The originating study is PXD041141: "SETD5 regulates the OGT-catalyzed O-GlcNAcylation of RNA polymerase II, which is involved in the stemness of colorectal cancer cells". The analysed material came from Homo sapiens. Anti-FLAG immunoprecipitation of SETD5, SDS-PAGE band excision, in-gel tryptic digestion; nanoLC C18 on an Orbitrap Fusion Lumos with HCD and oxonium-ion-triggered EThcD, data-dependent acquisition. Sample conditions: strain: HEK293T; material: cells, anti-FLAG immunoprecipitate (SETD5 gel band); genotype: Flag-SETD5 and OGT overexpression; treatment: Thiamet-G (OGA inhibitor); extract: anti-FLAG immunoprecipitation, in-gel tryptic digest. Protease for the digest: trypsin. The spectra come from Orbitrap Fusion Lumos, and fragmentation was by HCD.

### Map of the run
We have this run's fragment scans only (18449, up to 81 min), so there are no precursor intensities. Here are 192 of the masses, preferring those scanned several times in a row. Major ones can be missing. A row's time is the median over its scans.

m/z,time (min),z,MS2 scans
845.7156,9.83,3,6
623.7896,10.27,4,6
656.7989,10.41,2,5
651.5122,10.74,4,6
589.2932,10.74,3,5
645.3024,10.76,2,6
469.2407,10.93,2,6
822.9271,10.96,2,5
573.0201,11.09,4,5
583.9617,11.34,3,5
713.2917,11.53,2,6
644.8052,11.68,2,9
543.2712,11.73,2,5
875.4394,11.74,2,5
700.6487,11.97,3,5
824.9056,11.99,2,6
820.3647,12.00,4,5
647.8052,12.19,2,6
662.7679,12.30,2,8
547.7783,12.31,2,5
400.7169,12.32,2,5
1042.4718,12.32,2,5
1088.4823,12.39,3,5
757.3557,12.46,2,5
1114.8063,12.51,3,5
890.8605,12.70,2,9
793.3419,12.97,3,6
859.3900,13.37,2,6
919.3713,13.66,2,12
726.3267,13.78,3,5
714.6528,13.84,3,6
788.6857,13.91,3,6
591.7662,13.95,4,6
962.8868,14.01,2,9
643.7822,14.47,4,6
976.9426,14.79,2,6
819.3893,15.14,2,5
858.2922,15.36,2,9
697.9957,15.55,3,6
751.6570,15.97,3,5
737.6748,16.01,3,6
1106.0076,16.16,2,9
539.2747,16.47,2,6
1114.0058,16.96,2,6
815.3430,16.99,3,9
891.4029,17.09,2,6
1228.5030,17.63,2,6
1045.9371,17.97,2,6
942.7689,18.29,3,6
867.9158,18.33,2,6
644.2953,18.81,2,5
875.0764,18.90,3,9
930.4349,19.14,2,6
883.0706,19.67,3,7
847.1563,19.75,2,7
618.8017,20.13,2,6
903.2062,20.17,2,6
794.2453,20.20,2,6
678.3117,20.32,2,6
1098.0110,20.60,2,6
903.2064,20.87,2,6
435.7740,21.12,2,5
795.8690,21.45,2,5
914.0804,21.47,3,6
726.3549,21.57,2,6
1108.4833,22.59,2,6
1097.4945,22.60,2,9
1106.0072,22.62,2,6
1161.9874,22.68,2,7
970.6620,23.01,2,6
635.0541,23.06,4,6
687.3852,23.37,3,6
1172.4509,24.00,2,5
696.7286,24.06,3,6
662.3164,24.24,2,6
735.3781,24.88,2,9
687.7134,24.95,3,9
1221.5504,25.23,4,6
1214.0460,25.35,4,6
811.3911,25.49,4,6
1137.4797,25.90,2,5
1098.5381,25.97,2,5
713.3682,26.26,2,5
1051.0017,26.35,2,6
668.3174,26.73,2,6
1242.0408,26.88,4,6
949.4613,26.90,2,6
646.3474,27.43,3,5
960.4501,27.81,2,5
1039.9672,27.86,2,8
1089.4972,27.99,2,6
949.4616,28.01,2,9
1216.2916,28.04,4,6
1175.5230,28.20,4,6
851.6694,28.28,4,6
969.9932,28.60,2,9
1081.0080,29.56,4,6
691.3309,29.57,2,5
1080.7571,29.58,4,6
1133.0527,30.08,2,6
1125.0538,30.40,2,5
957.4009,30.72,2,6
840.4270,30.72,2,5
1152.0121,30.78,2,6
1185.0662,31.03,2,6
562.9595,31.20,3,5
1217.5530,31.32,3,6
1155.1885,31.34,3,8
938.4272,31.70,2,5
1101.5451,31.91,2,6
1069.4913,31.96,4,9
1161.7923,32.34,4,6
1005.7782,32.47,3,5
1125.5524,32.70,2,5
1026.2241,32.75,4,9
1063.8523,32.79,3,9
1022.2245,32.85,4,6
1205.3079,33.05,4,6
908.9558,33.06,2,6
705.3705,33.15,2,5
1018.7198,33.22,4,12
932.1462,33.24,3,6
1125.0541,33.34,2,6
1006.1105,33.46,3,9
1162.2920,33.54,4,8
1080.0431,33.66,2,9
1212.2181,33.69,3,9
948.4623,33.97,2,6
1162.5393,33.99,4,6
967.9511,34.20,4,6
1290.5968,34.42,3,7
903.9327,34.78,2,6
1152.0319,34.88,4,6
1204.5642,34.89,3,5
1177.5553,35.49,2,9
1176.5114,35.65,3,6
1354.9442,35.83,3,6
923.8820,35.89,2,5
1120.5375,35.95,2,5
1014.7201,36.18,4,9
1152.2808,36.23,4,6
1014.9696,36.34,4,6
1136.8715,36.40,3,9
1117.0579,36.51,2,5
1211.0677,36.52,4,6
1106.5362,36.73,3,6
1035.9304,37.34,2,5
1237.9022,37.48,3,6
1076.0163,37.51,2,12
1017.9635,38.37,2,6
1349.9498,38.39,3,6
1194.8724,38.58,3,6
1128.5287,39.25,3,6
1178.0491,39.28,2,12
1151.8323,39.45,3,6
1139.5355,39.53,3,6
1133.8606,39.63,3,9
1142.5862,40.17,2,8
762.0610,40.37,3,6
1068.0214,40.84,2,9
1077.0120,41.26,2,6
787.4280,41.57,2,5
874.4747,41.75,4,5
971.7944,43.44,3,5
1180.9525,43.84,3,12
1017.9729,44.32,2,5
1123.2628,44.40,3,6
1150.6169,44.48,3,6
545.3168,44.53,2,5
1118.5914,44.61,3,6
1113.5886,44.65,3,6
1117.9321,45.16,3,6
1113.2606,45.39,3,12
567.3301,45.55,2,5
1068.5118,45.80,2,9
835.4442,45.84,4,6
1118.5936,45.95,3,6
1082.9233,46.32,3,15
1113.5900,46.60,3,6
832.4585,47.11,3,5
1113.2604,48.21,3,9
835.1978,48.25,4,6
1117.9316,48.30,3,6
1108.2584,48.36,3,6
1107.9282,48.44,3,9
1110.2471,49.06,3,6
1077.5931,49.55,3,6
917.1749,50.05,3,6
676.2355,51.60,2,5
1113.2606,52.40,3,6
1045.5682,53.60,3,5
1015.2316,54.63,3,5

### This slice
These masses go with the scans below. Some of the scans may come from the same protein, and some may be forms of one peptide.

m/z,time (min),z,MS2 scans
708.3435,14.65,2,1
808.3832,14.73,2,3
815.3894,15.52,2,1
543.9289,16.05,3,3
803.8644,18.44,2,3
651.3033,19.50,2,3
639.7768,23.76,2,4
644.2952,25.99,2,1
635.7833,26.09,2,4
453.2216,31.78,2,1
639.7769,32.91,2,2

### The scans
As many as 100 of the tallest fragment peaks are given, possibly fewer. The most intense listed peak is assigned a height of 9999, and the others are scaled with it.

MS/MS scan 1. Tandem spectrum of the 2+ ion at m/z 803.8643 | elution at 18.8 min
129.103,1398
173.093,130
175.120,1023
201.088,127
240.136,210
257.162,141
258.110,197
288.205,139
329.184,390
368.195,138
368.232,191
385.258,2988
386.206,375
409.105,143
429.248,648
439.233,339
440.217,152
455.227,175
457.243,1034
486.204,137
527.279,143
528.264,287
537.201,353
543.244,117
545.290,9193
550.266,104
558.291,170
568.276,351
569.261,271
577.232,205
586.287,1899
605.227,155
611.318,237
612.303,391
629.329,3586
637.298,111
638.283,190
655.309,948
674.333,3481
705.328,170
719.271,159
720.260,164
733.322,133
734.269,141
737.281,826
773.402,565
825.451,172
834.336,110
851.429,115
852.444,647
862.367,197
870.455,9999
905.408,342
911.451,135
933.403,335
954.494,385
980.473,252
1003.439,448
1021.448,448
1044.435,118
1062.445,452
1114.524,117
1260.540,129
Putative peptide: AEKQEC[Trioxidation]PVEC[Carbamidomethyl]PLR
Conf.: 90%
From: Histone-lysine N-methyltransferase SETD5 (SETD5, Q9C0A6)
What each peak is:
mz,ion
173.093,a2
175.120,y1
201.088,b2
257.162,internal-KQ
258.110,internal-QE
288.205,y2
329.184,b3
368.195,internal-EKQ-H2O
368.232,y3-NH3
385.258,y3
386.206,internal-EKQ
409.105,internal-QEC[Trioxidation]
429.248,a4
439.233,b4-H2O
440.217,b4-NH3
457.243,b4
486.204,internal-PVEC[Carbamidomethyl]
527.279,y4-H2O
528.264,y4-NH3
537.201,internal-KQEC[Trioxidation]
545.290,y4
558.291,a5
568.276,b5-H2O
569.261,b5-NH3
586.287,b5
674.333,y5
719.271,b6-H2O
720.260,b6-NH3
737.281,b6
773.402,y6
834.336,b7
852.444,y7-H2O
870.455,y7
905.408,a8
933.403,b8
1003.439,y8-H2O
1021.448,y8
1044.435,b9-H2O
1062.445,b9
1260.540,y10-H2O

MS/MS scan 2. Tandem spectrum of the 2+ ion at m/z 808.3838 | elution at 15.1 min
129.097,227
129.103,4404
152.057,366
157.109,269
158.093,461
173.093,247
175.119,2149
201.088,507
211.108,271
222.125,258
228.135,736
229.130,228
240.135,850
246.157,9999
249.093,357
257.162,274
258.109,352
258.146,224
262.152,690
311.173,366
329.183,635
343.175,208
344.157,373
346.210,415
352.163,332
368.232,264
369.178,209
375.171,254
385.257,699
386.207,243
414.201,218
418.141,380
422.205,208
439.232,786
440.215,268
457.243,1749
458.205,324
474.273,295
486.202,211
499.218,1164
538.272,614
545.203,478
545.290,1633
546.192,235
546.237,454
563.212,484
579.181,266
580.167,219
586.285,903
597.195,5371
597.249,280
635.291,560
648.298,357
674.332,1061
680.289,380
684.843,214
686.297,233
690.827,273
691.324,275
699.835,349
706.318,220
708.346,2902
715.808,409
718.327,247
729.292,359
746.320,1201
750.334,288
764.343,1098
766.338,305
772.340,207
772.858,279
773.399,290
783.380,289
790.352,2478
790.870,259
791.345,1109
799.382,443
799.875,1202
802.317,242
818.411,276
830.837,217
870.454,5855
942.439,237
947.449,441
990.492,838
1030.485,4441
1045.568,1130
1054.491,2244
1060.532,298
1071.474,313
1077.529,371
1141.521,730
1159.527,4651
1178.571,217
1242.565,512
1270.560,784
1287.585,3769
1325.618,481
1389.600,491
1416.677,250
Relative to scan 1, this peptide measures about 9.04 Da heavier. The peaks in common include that scan's b4, b5, y1, y3, y4, y5, y6 and y7. Moved by the same mass: scan 1's b6 to 746.320, b8 to 942.439, b9 to 1071.474, y8 to 1030.485.
Putative peptide: AEKQEC[Carbamidomethyl]PVEC[Carbamidomethyl]PLR
Conf.: 99%
From: Histone-lysine N-methyltransferase SETD5 (SETD5, Q9C0A6)
What each peak is:
mz,ion
157.109,y1-H2O
158.093,y1-NH3
173.093,a2
175.119,y1
201.088,b2
240.135,internal-EK-H2O
257.162,internal-KQ
258.109,internal-QE
258.146,internal-EK
311.173,b3-H2O
329.183,b3
368.232,y3-NH3
385.257,y3
386.207,internal-EKQ
418.141,internal-QEC[Carbamidomethyl]
439.232,b4-H2O
440.215,b4-NH3
457.243,b4
486.202,internal-EC[Carbamidomethyl]PV
545.290,y4
546.237,internal-KQEC[Carbamidomethyl]
586.285,b5
635.291,y10-H2O²⁺
674.332,y5
699.835,y11-NH3²⁺
708.346,y11²⁺
729.292,b6-NH3
746.320,b6
773.399,y6
799.382,prec-H2O²⁺
799.875,prec-NH3²⁺
870.454,y7
942.439,b8
1030.485,y8
1071.474,b9
1141.521,y9-H2O
1159.527,y9
1270.560,y10-NH3
1287.585,y10

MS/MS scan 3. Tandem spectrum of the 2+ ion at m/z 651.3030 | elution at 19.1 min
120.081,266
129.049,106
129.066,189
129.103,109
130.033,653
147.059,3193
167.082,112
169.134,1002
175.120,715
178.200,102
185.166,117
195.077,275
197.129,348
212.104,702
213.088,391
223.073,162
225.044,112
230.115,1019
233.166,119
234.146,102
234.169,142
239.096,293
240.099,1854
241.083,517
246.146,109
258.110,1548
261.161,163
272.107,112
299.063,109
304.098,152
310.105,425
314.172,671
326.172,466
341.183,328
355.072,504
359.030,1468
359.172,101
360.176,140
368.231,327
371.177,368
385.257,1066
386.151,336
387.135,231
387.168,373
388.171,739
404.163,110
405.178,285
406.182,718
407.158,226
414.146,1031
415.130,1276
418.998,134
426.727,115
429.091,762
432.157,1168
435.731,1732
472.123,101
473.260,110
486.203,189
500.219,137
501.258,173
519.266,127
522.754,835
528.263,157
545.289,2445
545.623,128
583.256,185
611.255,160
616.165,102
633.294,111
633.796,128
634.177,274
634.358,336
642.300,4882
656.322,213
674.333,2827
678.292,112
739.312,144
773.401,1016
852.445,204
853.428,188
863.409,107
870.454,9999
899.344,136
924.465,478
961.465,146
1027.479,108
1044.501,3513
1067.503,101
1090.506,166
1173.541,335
Against scan 2, this peptide measures about 314.16 Da lighter. Shared peaks include that scan's y1, y3, y4, y5, y6 and y7. Shifted by that mass: that scan's b6 to 432.157 (b3 here).
Putative peptide: QEC[Propionamide]PVEC[Carbamidomethyl]PLR
Conf.: 90%
From: Histone-lysine N-methyltransferase SETD5 (SETD5, Q9C0A6)
What each peak is:
mz,ion
169.134,internal-PV-CO
175.120,y1
197.129,internal-PV
230.115,a2
240.099,b2-H2O
241.083,b2-NH3
258.110,b2
272.107,internal-C[Propionamide]P
304.098,internal-EC[Propionamide]
326.172,internal-PVE
368.231,y3-NH3
371.177,internal-C[Propionamide]PV
385.257,y3
387.135,internal-EC[Carbamidomethyl]P
404.163,a3
414.146,b3-H2O
415.130,b3-NH3
426.727,y7-H2O²⁺
432.157,b3
435.731,y7²⁺
486.203,internal-PVEC[Carbamidomethyl]
500.219,internal-EC[Propionamide]PV
522.754,y8²⁺
528.263,y4-NH3
545.289,y4
583.256,internal-PVEC[Carbamidomethyl]P
611.255,b5-NH3
642.300,prec-H2O²⁺
656.322,y5-H2O
674.333,y5
739.312,b6-H2O
773.401,y6
852.445,y7-H2O
853.428,y7-NH3
870.454,y7
899.344,b7-H2O
1027.479,y8-NH3
1044.501,y8
1173.541,y9

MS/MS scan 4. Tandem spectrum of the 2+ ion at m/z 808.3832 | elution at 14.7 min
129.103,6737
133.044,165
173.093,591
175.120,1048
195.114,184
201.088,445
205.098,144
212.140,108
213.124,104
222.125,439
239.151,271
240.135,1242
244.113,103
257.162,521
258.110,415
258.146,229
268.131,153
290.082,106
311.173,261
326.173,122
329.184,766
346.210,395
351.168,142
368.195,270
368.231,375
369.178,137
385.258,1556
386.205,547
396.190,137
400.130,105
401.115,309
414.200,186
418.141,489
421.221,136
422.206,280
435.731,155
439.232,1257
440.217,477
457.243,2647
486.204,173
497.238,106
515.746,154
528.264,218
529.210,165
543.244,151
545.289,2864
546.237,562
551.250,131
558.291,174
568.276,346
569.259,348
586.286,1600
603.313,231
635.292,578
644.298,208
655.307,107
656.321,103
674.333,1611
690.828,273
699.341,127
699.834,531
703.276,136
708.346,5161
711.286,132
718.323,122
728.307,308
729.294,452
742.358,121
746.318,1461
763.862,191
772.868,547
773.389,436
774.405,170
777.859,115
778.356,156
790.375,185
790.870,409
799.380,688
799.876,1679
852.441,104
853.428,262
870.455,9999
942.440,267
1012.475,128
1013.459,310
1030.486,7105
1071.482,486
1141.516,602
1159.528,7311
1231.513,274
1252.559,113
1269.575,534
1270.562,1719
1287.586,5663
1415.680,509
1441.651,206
Same precursor as scan 2 and at about the same time. Shared peaks include scan 2's y3, y4, y5, y7, y8, y9, y10 and y11²⁺.
Putative peptide: AEKQEC[Carbamidomethyl]PVEC[Carbamidomethyl]PLR
Conf.: 99%
From: Histone-lysine N-methyltransferase SETD5 (SETD5, Q9C0A6)
What each peak is:
mz,ion
133.044,Imm-C(cam)
173.093,a2
175.120,y1
201.088,b2
240.135,internal-EK-H2O
257.162,internal-KQ
258.110,internal-QE
258.146,internal-EK
290.082,internal-EC[Carbamidomethyl]
311.173,b3-H2O
326.173,internal-PVE
329.184,b3
368.195,internal-EKQ-H2O
368.231,y3-NH3
385.258,y3
386.205,internal-EKQ
400.130,internal-QEC[Carbamidomethyl]-H2O
418.141,internal-QEC[Carbamidomethyl]
435.731,y7²⁺
439.232,b4-H2O
440.217,b4-NH3
457.243,b4
486.204,internal-EC[Carbamidomethyl]PV
515.746,y8²⁺
528.264,y4-NH3
545.289,y4
546.237,internal-KQEC[Carbamidomethyl]
558.291,a5
568.276,b5-H2O
569.259,b5-NH3
586.286,b5
635.292,y10-H2O²⁺
644.298,y10²⁺
656.321,y5-H2O
674.333,y5
699.341,y11-H2O²⁺
699.834,y11-NH3²⁺
708.346,y11²⁺
718.323,a6
728.307,b6-H2O
729.294,b6-NH3
746.318,b6
763.862,y12-H2O²⁺
772.868,y12²⁺
799.380,prec-H2O²⁺
799.876,prec-NH3²⁺
852.441,y7-H2O
853.428,y7-NH3
870.455,y7
942.440,b8
1012.475,y8-H2O
1013.459,y8-NH3
1030.486,y8
1071.482,b9
1141.516,y9-H2O
1159.528,y9
1231.513,b10
1269.575,y10-H2O
1270.562,y10-NH3
1287.586,y10
1415.680,y11
1441.651,b12

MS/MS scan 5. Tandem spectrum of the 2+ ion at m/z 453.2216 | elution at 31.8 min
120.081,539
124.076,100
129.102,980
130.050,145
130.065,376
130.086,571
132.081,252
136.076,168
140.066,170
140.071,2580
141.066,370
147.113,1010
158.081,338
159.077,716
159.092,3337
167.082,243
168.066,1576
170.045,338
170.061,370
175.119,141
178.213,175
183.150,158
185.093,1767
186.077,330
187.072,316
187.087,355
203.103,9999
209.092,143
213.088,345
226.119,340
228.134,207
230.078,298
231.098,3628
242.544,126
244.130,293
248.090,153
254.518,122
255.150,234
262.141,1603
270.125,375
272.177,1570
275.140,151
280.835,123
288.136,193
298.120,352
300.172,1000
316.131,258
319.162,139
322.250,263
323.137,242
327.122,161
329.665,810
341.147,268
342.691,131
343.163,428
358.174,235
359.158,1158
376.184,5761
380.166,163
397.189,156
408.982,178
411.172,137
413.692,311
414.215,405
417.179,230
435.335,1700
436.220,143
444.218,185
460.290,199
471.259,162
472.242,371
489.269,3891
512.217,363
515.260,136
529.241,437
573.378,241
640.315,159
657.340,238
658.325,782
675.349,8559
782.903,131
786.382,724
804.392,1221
Putative peptide: TEWLNDK
Conf.: 99%
From: Histone-lysine N-methyltransferase SETD5 (SETD5, Q9C0A6)
What each peak is:
mz,ion
129.102,y1-H2O
130.086,y1-NH3
147.113,y1
159.092,Imm-W
203.103,a2
213.088,b2-H2O
228.134,internal-LN
230.078,internal-ND
231.098,b2
244.130,y2-H2O
262.141,y2
272.177,internal-WL-CO
288.136,internal-EW-CO
298.120,internal-EW-H2O
300.172,internal-WL
316.131,internal-EW
329.665,y5-NH3²⁺
343.163,internal-LND
358.174,y3-H2O
359.158,y3-NH3
376.184,y3
414.215,internal-WLN
417.179,b3
444.218,prec-H2O²⁺
471.259,y4-H2O
472.242,y4-NH3
489.269,y4
529.241,internal-WLND
657.340,y5-H2O
658.325,y5-NH3
675.349,y5
786.382,y6-H2O
804.392,y6

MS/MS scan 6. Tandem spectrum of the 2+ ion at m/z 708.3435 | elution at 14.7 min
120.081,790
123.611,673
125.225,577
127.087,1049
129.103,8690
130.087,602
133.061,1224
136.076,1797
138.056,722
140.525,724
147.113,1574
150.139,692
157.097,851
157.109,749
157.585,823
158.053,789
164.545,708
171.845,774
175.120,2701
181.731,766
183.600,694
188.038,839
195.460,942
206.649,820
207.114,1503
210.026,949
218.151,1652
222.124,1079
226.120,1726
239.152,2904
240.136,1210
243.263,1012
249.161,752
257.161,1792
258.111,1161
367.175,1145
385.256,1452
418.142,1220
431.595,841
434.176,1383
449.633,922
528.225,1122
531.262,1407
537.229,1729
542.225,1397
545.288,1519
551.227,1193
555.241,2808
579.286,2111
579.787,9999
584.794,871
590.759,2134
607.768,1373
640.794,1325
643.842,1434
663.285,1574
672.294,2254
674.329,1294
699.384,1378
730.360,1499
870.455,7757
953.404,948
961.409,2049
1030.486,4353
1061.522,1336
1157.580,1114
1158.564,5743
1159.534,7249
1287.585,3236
Relative to scan 4, this peptide measures about 200.08 Da lighter. Shared peaks include that scan's y1, y3, y4, y5, y7, y8, y9 and y10. Shifted by that mass: that scan's b4 to 257.161 (b2 here).
Putative peptide: KQEC[Carbamidomethyl]PVEC[Carbamidomethyl]PLR
Conf.: 99%
From: Histone-lysine N-methyltransferase SETD5 (SETD5, Q9C0A6)
What each peak is:
mz,ion
157.109,y1-H2O
175.120,y1
239.152,b2-H2O
240.136,b2-NH3
257.161,b2
385.256,y3
418.142,internal-QEC[Carbamidomethyl]
528.225,b4-H2O
545.288,y4
674.329,y5
870.455,y7
1030.486,y8
1159.534,y9
1287.585,y10

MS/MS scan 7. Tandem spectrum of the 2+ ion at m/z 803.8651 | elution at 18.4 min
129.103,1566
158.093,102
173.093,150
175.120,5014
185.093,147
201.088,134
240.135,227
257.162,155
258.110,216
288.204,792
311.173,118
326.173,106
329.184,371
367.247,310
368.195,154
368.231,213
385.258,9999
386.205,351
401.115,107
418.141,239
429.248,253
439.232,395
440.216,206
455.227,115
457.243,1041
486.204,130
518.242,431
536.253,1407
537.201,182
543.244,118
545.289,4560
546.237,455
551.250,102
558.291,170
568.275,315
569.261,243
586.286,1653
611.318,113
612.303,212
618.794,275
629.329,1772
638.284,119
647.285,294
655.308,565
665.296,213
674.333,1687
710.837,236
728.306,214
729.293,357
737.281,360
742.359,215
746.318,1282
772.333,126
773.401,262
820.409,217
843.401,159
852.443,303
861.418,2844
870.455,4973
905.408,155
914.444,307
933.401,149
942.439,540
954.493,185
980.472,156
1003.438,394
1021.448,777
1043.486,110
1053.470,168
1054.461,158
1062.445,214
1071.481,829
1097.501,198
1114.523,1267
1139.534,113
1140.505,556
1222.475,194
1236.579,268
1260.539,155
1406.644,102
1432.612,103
The same precursor as scan 1 and at about the same time. Shared peaks include scan 1's y1, y2, y3, y4, y5, y6, y7 and y8.
Putative peptide: AEKQEC[Trioxidation]PVEC[Carbamidomethyl]PLR
Conf.: 90%
From: Histone-lysine N-methyltransferase SETD5 (SETD5, Q9C0A6)
What each peak is:
mz,ion
158.093,y1-NH3
173.093,a2
175.120,y1
201.088,b2
257.162,internal-KQ
258.110,internal-QE
288.204,y2
311.173,b3-H2O
326.173,internal-PVE
329.184,b3
367.247,y3-H2O
368.195,internal-EKQ-H2O
368.231,y3-NH3
385.258,y3
386.205,internal-EKQ
429.248,a4
439.232,b4-H2O
440.216,b4-NH3
457.243,b4
486.204,internal-PVEC[Carbamidomethyl]
537.201,internal-KQEC[Trioxidation]
545.289,y4
558.291,a5
568.275,b5-H2O
569.261,b5-NH3
586.286,b5
674.333,y5
737.281,b6
773.401,y6
852.443,y7-H2O
870.455,y7
905.408,a8
933.401,b8
1003.438,y8-H2O
1021.448,y8
1062.445,b9
1222.475,b10
1260.539,y10-H2O
1406.644,y11
1432.612,b12

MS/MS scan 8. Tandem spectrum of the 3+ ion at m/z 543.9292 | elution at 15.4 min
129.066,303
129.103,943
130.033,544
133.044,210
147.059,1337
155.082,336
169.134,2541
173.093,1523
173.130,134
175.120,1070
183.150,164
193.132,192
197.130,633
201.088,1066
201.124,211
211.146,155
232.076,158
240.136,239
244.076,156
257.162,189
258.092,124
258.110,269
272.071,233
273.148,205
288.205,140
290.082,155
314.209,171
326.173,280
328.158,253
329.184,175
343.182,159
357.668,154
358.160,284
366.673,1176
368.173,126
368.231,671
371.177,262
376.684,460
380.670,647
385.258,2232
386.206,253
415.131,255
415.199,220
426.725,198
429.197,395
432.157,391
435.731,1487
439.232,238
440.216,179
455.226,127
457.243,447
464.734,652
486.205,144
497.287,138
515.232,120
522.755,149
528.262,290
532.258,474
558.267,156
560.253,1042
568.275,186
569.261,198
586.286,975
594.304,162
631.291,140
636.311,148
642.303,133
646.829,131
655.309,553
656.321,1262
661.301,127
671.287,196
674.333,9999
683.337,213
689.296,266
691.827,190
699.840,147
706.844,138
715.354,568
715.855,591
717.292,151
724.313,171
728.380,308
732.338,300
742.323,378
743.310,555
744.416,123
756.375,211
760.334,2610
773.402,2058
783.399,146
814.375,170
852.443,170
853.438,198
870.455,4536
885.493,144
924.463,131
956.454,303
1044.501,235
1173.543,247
Against scan 2, the neutral mass is about 14.01 Da heavier. Shared peaks include scan 2's b3, b4, b5, y1, y3, y5, y6 and y7. Moved by the same mass, divided by the ion's charge: scan 2's b6 to 760.334, b8 to 956.454, y8 to 1044.501, y9 to 1173.543, y11²⁺ to 715.354.
Putative peptide: AEKQEC[Propionamide]PVEC[Carbamidomethyl]PLR
Conf.: 90%
From: Histone-lysine N-methyltransferase SETD5 (SETD5, Q9C0A6)
What each peak is:
mz,ion
133.044,Imm-C(cam)
169.134,internal-PV-CO
173.093,a2
175.120,y1
183.150,internal-PL-CO
193.132,y3²⁺
197.130,internal-PV
201.088,b2
211.146,internal-PL
257.162,internal-KQ
258.092,internal-C[Carbamidomethyl]P
258.110,internal-QE
272.071,internal-EC[Carbamidomethyl]-H2O
273.148,y4²⁺
288.205,y2
290.082,internal-EC[Carbamidomethyl]
326.173,internal-PVE
329.184,b3
368.231,y3-NH3
371.177,internal-C[Propionamide]PV
380.670,b6²⁺
385.258,y3
386.206,internal-EKQ
426.725,y7-H2O²⁺
429.197,b7²⁺
432.157,internal-QEC[Propionamide]
435.731,y7²⁺
439.232,b4-H2O
440.216,b4-NH3
457.243,b4
486.205,internal-PVEC[Carbamidomethyl]
522.755,y8²⁺
528.262,y4-NH3
560.253,internal-KQEC[Propionamide]
568.275,b5-H2O
569.261,b5-NH3
586.286,b5
642.303,y10-H2O²⁺
656.321,y5-H2O
674.333,y5
706.844,y11-NH3²⁺
715.354,y11²⁺
715.855,y11²⁺ 13C
732.338,a6
742.323,b6-H2O
743.310,b6-NH3
756.375,y6-NH3
760.334,b6
773.402,y6
852.443,y7-H2O
870.455,y7
956.454,b8
1044.501,y8
1173.543,y9

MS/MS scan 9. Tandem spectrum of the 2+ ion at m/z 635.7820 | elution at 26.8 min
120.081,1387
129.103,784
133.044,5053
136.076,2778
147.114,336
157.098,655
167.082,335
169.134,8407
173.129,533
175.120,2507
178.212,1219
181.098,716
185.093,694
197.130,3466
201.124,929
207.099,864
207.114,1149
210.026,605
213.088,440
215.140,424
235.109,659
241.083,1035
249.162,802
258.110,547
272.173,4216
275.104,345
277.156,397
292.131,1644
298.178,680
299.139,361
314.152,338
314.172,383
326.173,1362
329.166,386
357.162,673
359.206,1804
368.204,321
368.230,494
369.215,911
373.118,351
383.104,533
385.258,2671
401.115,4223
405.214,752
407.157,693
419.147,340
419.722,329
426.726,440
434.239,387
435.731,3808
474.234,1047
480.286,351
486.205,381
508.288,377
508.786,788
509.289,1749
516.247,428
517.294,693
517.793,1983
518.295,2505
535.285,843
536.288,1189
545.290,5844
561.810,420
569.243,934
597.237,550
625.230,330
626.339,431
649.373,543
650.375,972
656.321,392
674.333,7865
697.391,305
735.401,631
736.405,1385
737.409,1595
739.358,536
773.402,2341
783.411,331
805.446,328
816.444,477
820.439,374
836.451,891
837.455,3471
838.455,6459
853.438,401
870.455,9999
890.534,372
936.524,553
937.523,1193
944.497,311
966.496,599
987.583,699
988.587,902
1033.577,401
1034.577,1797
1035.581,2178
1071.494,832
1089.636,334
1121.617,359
Against scan 3, the neutral mass is about 31.04 Da lighter. Shared peaks include that scan's y1, y3, y4, y5, y6, y7 and y7²⁺. Shifted by that mass: scan 3's b3 to 401.115.
Putative peptide: [Gln->pyro-Glu]-QEC[Carbamidomethyl]PVEC[Carbamidomethyl]PLR
Conf.: 99%
From: Histone-lysine N-methyltransferase SETD5 (SETD5, Q9C0A6)
What each peak is:
mz,ion
133.044,Imm-C(cam)
175.120,y1
213.088,a2
241.083,b2
326.173,internal-PVE
357.162,internal-C[Carbamidomethyl]PV
368.230,y3-NH3
373.118,a3
383.104,b3-H2O
385.258,y3
401.115,b3
426.726,y7-H2O²⁺
435.731,y7²⁺
486.205,internal-EC[Carbamidomethyl]PV
545.290,y4
569.243,a5
597.237,b5
656.321,y5-H2O
674.333,y5
773.402,y6
870.455,y7

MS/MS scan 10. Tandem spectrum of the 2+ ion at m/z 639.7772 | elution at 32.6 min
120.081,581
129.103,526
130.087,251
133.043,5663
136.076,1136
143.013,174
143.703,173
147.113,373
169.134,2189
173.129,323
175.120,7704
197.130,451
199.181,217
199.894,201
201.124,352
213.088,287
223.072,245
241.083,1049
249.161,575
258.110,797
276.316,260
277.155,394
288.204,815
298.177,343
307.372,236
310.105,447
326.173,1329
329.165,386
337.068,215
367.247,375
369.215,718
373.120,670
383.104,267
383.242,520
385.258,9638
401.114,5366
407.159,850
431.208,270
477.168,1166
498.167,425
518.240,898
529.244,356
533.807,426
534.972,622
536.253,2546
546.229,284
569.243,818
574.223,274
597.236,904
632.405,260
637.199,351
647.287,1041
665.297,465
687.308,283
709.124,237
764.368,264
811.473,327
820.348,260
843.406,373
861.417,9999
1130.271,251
Compared with scan 1, the neutral mass is about 328.17 Da lighter. The peaks in common include that scan's y1, y2 and y3. Shifted by that mass: scan 1's b5 to 258.110 (b2 here).
Putative peptide: QEC[Carbamidomethyl]PVEC[Trioxidation]PLR
Conf.: 90%
From: Histone-lysine N-methyltransferase SETD5 (SETD5, Q9C0A6)
What each peak is:
mz,ion
133.043,Imm-C(cam)
169.134,internal-PV-CO
175.120,y1
197.130,internal-PV
241.083,b2-NH3
258.110,b2
288.204,y2
326.173,internal-PVE
367.247,y3-H2O
385.258,y3
401.114,b3-NH3
431.208,y7²⁺
477.168,internal-PVEC[Trioxidation]
498.167,b4-NH3
518.240,y4-H2O
536.253,y4
574.223,internal-PVEC[Trioxidation]P
597.236,b5-NH3
647.287,y5-H2O
665.297,y5
687.308,internal-PVEC[Trioxidation]PL
764.368,y6
843.406,y7-H2O
861.417,y7

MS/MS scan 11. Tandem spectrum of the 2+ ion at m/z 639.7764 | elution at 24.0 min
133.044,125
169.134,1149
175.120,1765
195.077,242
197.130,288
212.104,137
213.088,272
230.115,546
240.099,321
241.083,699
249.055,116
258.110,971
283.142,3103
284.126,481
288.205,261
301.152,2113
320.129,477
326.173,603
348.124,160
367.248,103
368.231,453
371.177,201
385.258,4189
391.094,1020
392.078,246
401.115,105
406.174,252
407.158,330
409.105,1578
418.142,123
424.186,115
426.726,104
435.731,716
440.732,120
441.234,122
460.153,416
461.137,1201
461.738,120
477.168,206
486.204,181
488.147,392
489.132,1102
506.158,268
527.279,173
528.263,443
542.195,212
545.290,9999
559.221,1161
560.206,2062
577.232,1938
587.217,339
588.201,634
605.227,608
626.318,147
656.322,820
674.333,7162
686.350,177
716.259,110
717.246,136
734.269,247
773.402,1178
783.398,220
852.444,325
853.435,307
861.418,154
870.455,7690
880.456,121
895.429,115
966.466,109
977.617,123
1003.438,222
The same precursor as scan 10, but 9 min earlier. A modification may sit on another residue here, which would move the fragments between the two sites. Recurring here: scan 10's b2, y1, y2 and y3.
Putative peptide: QEC[Trioxidation]PVEC[Carbamidomethyl]PLR
Conf.: 90%
From: Histone-lysine N-methyltransferase SETD5 (SETD5, Q9C0A6)
What each peak is:
mz,ion
133.044,Imm-C(cam)
169.134,internal-PV-CO
175.120,y1
197.130,internal-PV
230.115,a2
240.099,b2-H2O
241.083,b2-NH3
249.055,internal-C[Trioxidation]P
258.110,b2
288.205,y2
326.173,internal-PVE
348.124,internal-C[Trioxidation]PV
367.248,y3-H2O
368.231,y3-NH3
371.177,internal-C[Carbamidomethyl]PL
385.258,y3
391.094,b3-H2O
392.078,b3-NH3
409.105,b3
426.726,y7-H2O²⁺
435.731,y7²⁺
477.168,internal-EC[Trioxidation]PV
486.204,internal-PVEC[Carbamidomethyl]
488.147,b4-H2O
489.132,b4-NH3
506.158,b4
527.279,y4-H2O
528.263,y4-NH3
545.290,y4
577.232,a5
587.217,b5-H2O
588.201,b5-NH3
605.227,b5
656.322,y5-H2O
674.333,y5
716.259,b6-H2O
717.246,b6-NH3
734.269,b6
773.402,y6
852.444,y7-H2O
853.435,y7-NH3
870.455,y7
1003.438,y8-H2O

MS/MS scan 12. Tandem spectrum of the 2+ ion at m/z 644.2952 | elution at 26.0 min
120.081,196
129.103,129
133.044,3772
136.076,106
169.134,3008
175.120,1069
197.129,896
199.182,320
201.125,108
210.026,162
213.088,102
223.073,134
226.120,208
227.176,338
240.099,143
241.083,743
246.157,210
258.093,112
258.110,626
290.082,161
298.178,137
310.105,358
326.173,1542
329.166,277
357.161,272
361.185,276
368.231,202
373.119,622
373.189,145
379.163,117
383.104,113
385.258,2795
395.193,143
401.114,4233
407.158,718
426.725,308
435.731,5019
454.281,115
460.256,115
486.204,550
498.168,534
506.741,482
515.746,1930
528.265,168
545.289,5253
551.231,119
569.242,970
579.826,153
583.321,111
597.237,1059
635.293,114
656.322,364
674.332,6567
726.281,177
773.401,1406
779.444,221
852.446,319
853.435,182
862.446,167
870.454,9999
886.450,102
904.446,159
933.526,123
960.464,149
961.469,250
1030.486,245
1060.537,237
Against scan 10, the neutral mass is about 9.04 Da heavier. The peaks in common include that scan's b2, y1 and y3. Shifted by that mass, divided by the ion's charge: scan 10's y4 to 545.289, y5 to 674.332, y6 to 773.401, y7 to 870.454, y7²⁺ to 435.731.
Putative peptide: QEC[Carbamidomethyl]PVEC[Carbamidomethyl]PLR
Conf.: 99%
From: Histone-lysine N-methyltransferase SETD5 (SETD5, Q9C0A6)
What each peak is:
mz,ion
133.044,Imm-C(cam)
169.134,internal-PV-CO
175.120,y1
197.129,internal-PV
240.099,b2-H2O
241.083,b2-NH3
258.093,internal-C[Carbamidomethyl]P
258.110,b2
290.082,internal-EC[Carbamidomethyl]
326.173,internal-PVE
357.161,internal-C[Carbamidomethyl]PV
368.231,y3-NH3
385.258,y3
401.114,b3-NH3
426.725,y7-H2O²⁺
435.731,y7²⁺
486.204,internal-EC[Carbamidomethyl]PV
498.168,b4-NH3
506.741,y8-H2O²⁺
515.746,y8²⁺
528.265,y4-NH3
545.289,y4
597.237,b5-NH3
635.293,prec-H2O²⁺
656.322,y5-H2O
674.332,y5
726.281,b6-NH3
773.401,y6
852.446,y7-H2O
853.435,y7-NH3
870.454,y7
1030.486,y8

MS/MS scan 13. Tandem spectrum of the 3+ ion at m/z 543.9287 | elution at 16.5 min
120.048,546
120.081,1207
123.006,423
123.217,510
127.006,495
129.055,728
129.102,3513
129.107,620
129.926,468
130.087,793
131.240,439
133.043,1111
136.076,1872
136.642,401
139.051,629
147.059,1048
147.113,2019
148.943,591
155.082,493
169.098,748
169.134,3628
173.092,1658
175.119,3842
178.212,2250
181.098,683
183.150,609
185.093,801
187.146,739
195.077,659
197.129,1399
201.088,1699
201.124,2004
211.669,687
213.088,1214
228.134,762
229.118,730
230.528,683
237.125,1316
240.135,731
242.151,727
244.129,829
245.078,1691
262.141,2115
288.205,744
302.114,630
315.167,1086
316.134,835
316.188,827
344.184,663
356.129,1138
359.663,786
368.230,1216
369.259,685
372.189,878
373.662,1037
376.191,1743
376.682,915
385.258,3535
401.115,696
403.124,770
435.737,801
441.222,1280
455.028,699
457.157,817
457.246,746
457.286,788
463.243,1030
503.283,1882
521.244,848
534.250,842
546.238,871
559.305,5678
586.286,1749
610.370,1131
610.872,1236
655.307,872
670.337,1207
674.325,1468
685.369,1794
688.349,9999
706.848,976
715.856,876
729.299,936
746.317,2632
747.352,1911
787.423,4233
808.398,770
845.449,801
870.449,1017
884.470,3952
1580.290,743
Same precursor as scan 8. A modification may sit on another residue here, which would move the fragments between the two sites. Recurring here: scan 8's b2, b4, b5, y1, y2 and y3.
Putative peptide: AEKQEC[Carbamidomethyl]PVEC[Propionamide]PLR
Conf.: 90%
From: Histone-lysine N-methyltransferase SETD5 (SETD5, Q9C0A6)
What each peak is:
mz,ion
133.043,Imm-C(cam)
173.092,a2
175.119,y1
201.088,b2
288.205,y2
368.230,y3-NH3
373.662,b6²⁺
385.258,y3
457.246,b4
546.238,internal-KQEC[Carbamidomethyl]
559.305,y4
586.286,b5
670.337,y5-H2O
688.349,y5
746.317,b6
787.423,y6
884.470,y7

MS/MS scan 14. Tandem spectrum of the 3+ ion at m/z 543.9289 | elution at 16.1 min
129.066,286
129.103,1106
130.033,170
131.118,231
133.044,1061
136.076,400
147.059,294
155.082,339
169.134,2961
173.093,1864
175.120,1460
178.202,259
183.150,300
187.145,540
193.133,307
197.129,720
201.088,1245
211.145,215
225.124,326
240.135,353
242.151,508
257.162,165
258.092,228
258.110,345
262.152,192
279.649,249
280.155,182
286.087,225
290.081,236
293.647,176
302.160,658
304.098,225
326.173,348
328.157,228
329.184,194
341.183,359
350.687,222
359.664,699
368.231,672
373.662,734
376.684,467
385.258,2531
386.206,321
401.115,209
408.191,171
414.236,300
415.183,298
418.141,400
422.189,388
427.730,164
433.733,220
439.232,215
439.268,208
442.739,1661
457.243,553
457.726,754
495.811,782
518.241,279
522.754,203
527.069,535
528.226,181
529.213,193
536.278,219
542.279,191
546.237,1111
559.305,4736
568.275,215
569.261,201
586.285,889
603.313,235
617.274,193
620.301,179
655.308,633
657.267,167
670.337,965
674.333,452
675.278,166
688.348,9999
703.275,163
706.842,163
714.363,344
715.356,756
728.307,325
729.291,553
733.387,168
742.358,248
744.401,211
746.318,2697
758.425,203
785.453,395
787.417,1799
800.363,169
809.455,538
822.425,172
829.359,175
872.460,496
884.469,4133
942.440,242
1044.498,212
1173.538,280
Same precursor as scan 13 and at about the same time. Shared peaks include that scan's b6, b6²⁺, y1, y3, y4, y5, y6 and y7.
Putative peptide: AEKQEC[Carbamidomethyl]PVEC[Propionamide]PLR
Conf.: 90%
From: Histone-lysine N-methyltransferase SETD5 (SETD5, Q9C0A6)
What each peak is:
mz,ion
133.044,Imm-C(cam)
169.134,internal-PV-CO
173.093,a2
175.120,y1
183.150,internal-PL-CO
193.133,y3²⁺
197.129,internal-PV
201.088,b2
211.145,internal-PL
257.162,internal-KQ
258.092,internal-C[Carbamidomethyl]P
258.110,internal-QE
280.155,y4²⁺
286.087,internal-EC[Propionamide]-H2O
290.081,internal-EC[Carbamidomethyl]
293.647,b5²⁺
304.098,internal-EC[Propionamide]
326.173,internal-PVE
329.184,b3
368.231,y3-NH3
373.662,b6²⁺
385.258,y3
386.206,internal-EKQ
418.141,internal-QEC[Carbamidomethyl]
422.189,b7²⁺
433.733,y7-H2O²⁺
439.232,b4-H2O
442.739,y7²⁺
457.243,b4
522.754,y8²⁺
542.279,y4-NH3
546.237,internal-KQEC[Carbamidomethyl]
559.305,y4
568.275,b5-H2O
569.261,b5-NH3
586.285,b5
670.337,y5-H2O
688.348,y5
706.842,y11-NH3²⁺
715.356,y11²⁺
728.307,b6-H2O
729.291,b6-NH3
746.318,b6
787.417,y6
884.469,y7
942.440,b8
1044.498,y8
1173.538,y9

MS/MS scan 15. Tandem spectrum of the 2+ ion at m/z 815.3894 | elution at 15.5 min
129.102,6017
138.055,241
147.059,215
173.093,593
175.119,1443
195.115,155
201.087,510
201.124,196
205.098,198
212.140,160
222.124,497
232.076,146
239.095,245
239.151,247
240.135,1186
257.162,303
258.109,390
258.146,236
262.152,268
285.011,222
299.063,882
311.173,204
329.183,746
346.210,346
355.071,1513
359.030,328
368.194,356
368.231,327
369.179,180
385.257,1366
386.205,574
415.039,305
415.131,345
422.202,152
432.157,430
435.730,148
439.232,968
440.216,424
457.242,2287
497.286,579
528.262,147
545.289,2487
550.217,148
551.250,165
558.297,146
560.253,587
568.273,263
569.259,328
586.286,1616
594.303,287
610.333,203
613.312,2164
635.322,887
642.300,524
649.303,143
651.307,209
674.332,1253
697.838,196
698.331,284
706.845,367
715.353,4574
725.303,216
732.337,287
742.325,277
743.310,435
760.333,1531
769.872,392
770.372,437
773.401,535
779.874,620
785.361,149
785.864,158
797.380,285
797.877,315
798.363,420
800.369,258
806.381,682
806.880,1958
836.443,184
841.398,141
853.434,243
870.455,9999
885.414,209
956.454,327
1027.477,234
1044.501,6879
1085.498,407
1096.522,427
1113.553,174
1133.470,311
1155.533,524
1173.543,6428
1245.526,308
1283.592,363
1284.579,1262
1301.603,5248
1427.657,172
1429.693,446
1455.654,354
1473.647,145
Same neutral mass as scan 13, in a different charge state. A modification may sit on another residue here, which would move the fragments between the two sites. Recurring here: that scan's b2, b4, b5, y1 and y3.
Putative peptide: AEKQEC[Propionamide]PVEC[Carbamidomethyl]PLR
Conf.: 90%
From: Histone-lysine N-methyltransferase SETD5 (SETD5, Q9C0A6)
What each peak is:
mz,ion
173.093,a2
175.119,y1
201.087,b2
240.135,internal-EK-H2O
257.162,internal-KQ
258.109,internal-QE
258.146,internal-EK
311.173,b3-H2O
329.183,b3
368.194,internal-EKQ-H2O
368.231,y3-NH3
385.257,y3
386.205,internal-EKQ
432.157,internal-QEC[Propionamide]
435.730,y7²⁺
439.232,b4-H2O
440.216,b4-NH3
457.242,b4
528.262,y4-NH3
545.289,y4
560.253,internal-KQEC[Propionamide]
568.273,b5-H2O
569.259,b5-NH3
586.286,b5
642.300,y10-H2O²⁺
651.307,y10²⁺
674.332,y5
706.845,y11-NH3²⁺
715.353,y11²⁺
732.337,a6
742.325,b6-H2O
743.310,b6-NH3
760.333,b6
773.401,y6
779.874,y12²⁺
806.381,prec-H2O²⁺
806.880,prec-NH3²⁺
853.434,y7-NH3
870.455,y7
956.454,b8
1027.477,y8-NH3
1044.501,y8
1085.498,b9
1155.533,y9-H2O
1173.543,y9
1245.526,b10
1283.592,y10-H2O
1284.579,y10-NH3
1301.603,y10
1429.693,y11
1455.654,b12

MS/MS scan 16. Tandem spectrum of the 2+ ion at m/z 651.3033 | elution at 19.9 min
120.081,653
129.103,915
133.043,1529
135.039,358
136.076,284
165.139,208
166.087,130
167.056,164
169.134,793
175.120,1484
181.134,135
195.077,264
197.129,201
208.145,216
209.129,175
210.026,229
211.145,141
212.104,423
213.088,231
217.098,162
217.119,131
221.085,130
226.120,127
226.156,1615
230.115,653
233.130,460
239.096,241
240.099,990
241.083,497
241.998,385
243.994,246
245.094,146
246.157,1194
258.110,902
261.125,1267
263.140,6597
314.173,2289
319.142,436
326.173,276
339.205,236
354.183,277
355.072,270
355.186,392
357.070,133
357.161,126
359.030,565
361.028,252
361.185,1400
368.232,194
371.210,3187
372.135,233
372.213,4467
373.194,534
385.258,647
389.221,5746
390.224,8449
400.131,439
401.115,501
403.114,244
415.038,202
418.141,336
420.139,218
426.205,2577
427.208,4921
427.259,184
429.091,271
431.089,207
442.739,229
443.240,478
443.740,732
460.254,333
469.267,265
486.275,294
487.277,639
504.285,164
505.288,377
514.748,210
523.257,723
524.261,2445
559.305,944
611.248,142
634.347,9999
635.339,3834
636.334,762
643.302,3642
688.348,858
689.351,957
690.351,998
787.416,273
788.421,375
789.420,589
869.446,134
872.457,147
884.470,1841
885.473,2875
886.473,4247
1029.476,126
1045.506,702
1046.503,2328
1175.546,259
Putative peptide: QEC[Carbamidomethyl]PVEC[Propionamide]PLR
Conf.: 40%
From: Histone-lysine N-methyltransferase SETD5 (SETD5, Q9C0A6), if the peptide is right
What each peak is:
mz,ion
133.043,Imm-C(cam)
175.120,y1
230.115,a2
240.099,b2-H2O
241.083,b2-NH3
258.110,b2
368.232,y3-NH3
385.258,y3
400.131,b3-H2O
401.115,b3-NH3
418.141,b3
442.739,y7²⁺
559.305,y4
688.348,y5
787.416,y6
884.470,y7

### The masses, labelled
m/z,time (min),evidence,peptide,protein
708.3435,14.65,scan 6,KQEC[Carbamidomethyl]PVEC[Carbamidomethyl]PLR,SETD5
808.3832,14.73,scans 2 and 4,AEKQEC[Carbamidomethyl]PVEC[Carbamidomethyl]PLR,SETD5
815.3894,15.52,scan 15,AEKQEC[Propionamide]PVEC[Carbamidomethyl]PLR,SETD5
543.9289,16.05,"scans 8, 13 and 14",AEKQEC[Propionamide]PVEC[Carbamidomethyl]PLR,SETD5
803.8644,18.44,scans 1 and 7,AEKQEC[Trioxidation]PVEC[Carbamidomethyl]PLR,SETD5
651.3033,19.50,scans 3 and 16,QEC[Propionamide]PVEC[Carbamidomethyl]PLR,SETD5
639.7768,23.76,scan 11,QEC[Trioxidation]PVEC[Carbamidomethyl]PLR,SETD5
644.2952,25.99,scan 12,QEC[Carbamidomethyl]PVEC[Carbamidomethyl]PLR,SETD5
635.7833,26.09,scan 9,[Gln->pyro-Glu]-QEC[Carbamidomethyl]PVEC[Carbamidomethyl]PLR,SETD5
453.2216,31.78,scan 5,TEWLNDK,SETD5
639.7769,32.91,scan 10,QEC[Carbamidomethyl]PVEC[Trioxidation]PLR,SETD5

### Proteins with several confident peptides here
- Scans 1, 2, 3, 4, 5, 6, 7, 8, 9, 10, 11, 12, 13, 14 and 15: 4 peptides of Histone-lysine N-methyltransferase SETD5 (SETD5, Q9C0A6). These scans cover residues 705-724 of its 1442 residues. Scan 16 may belong here too.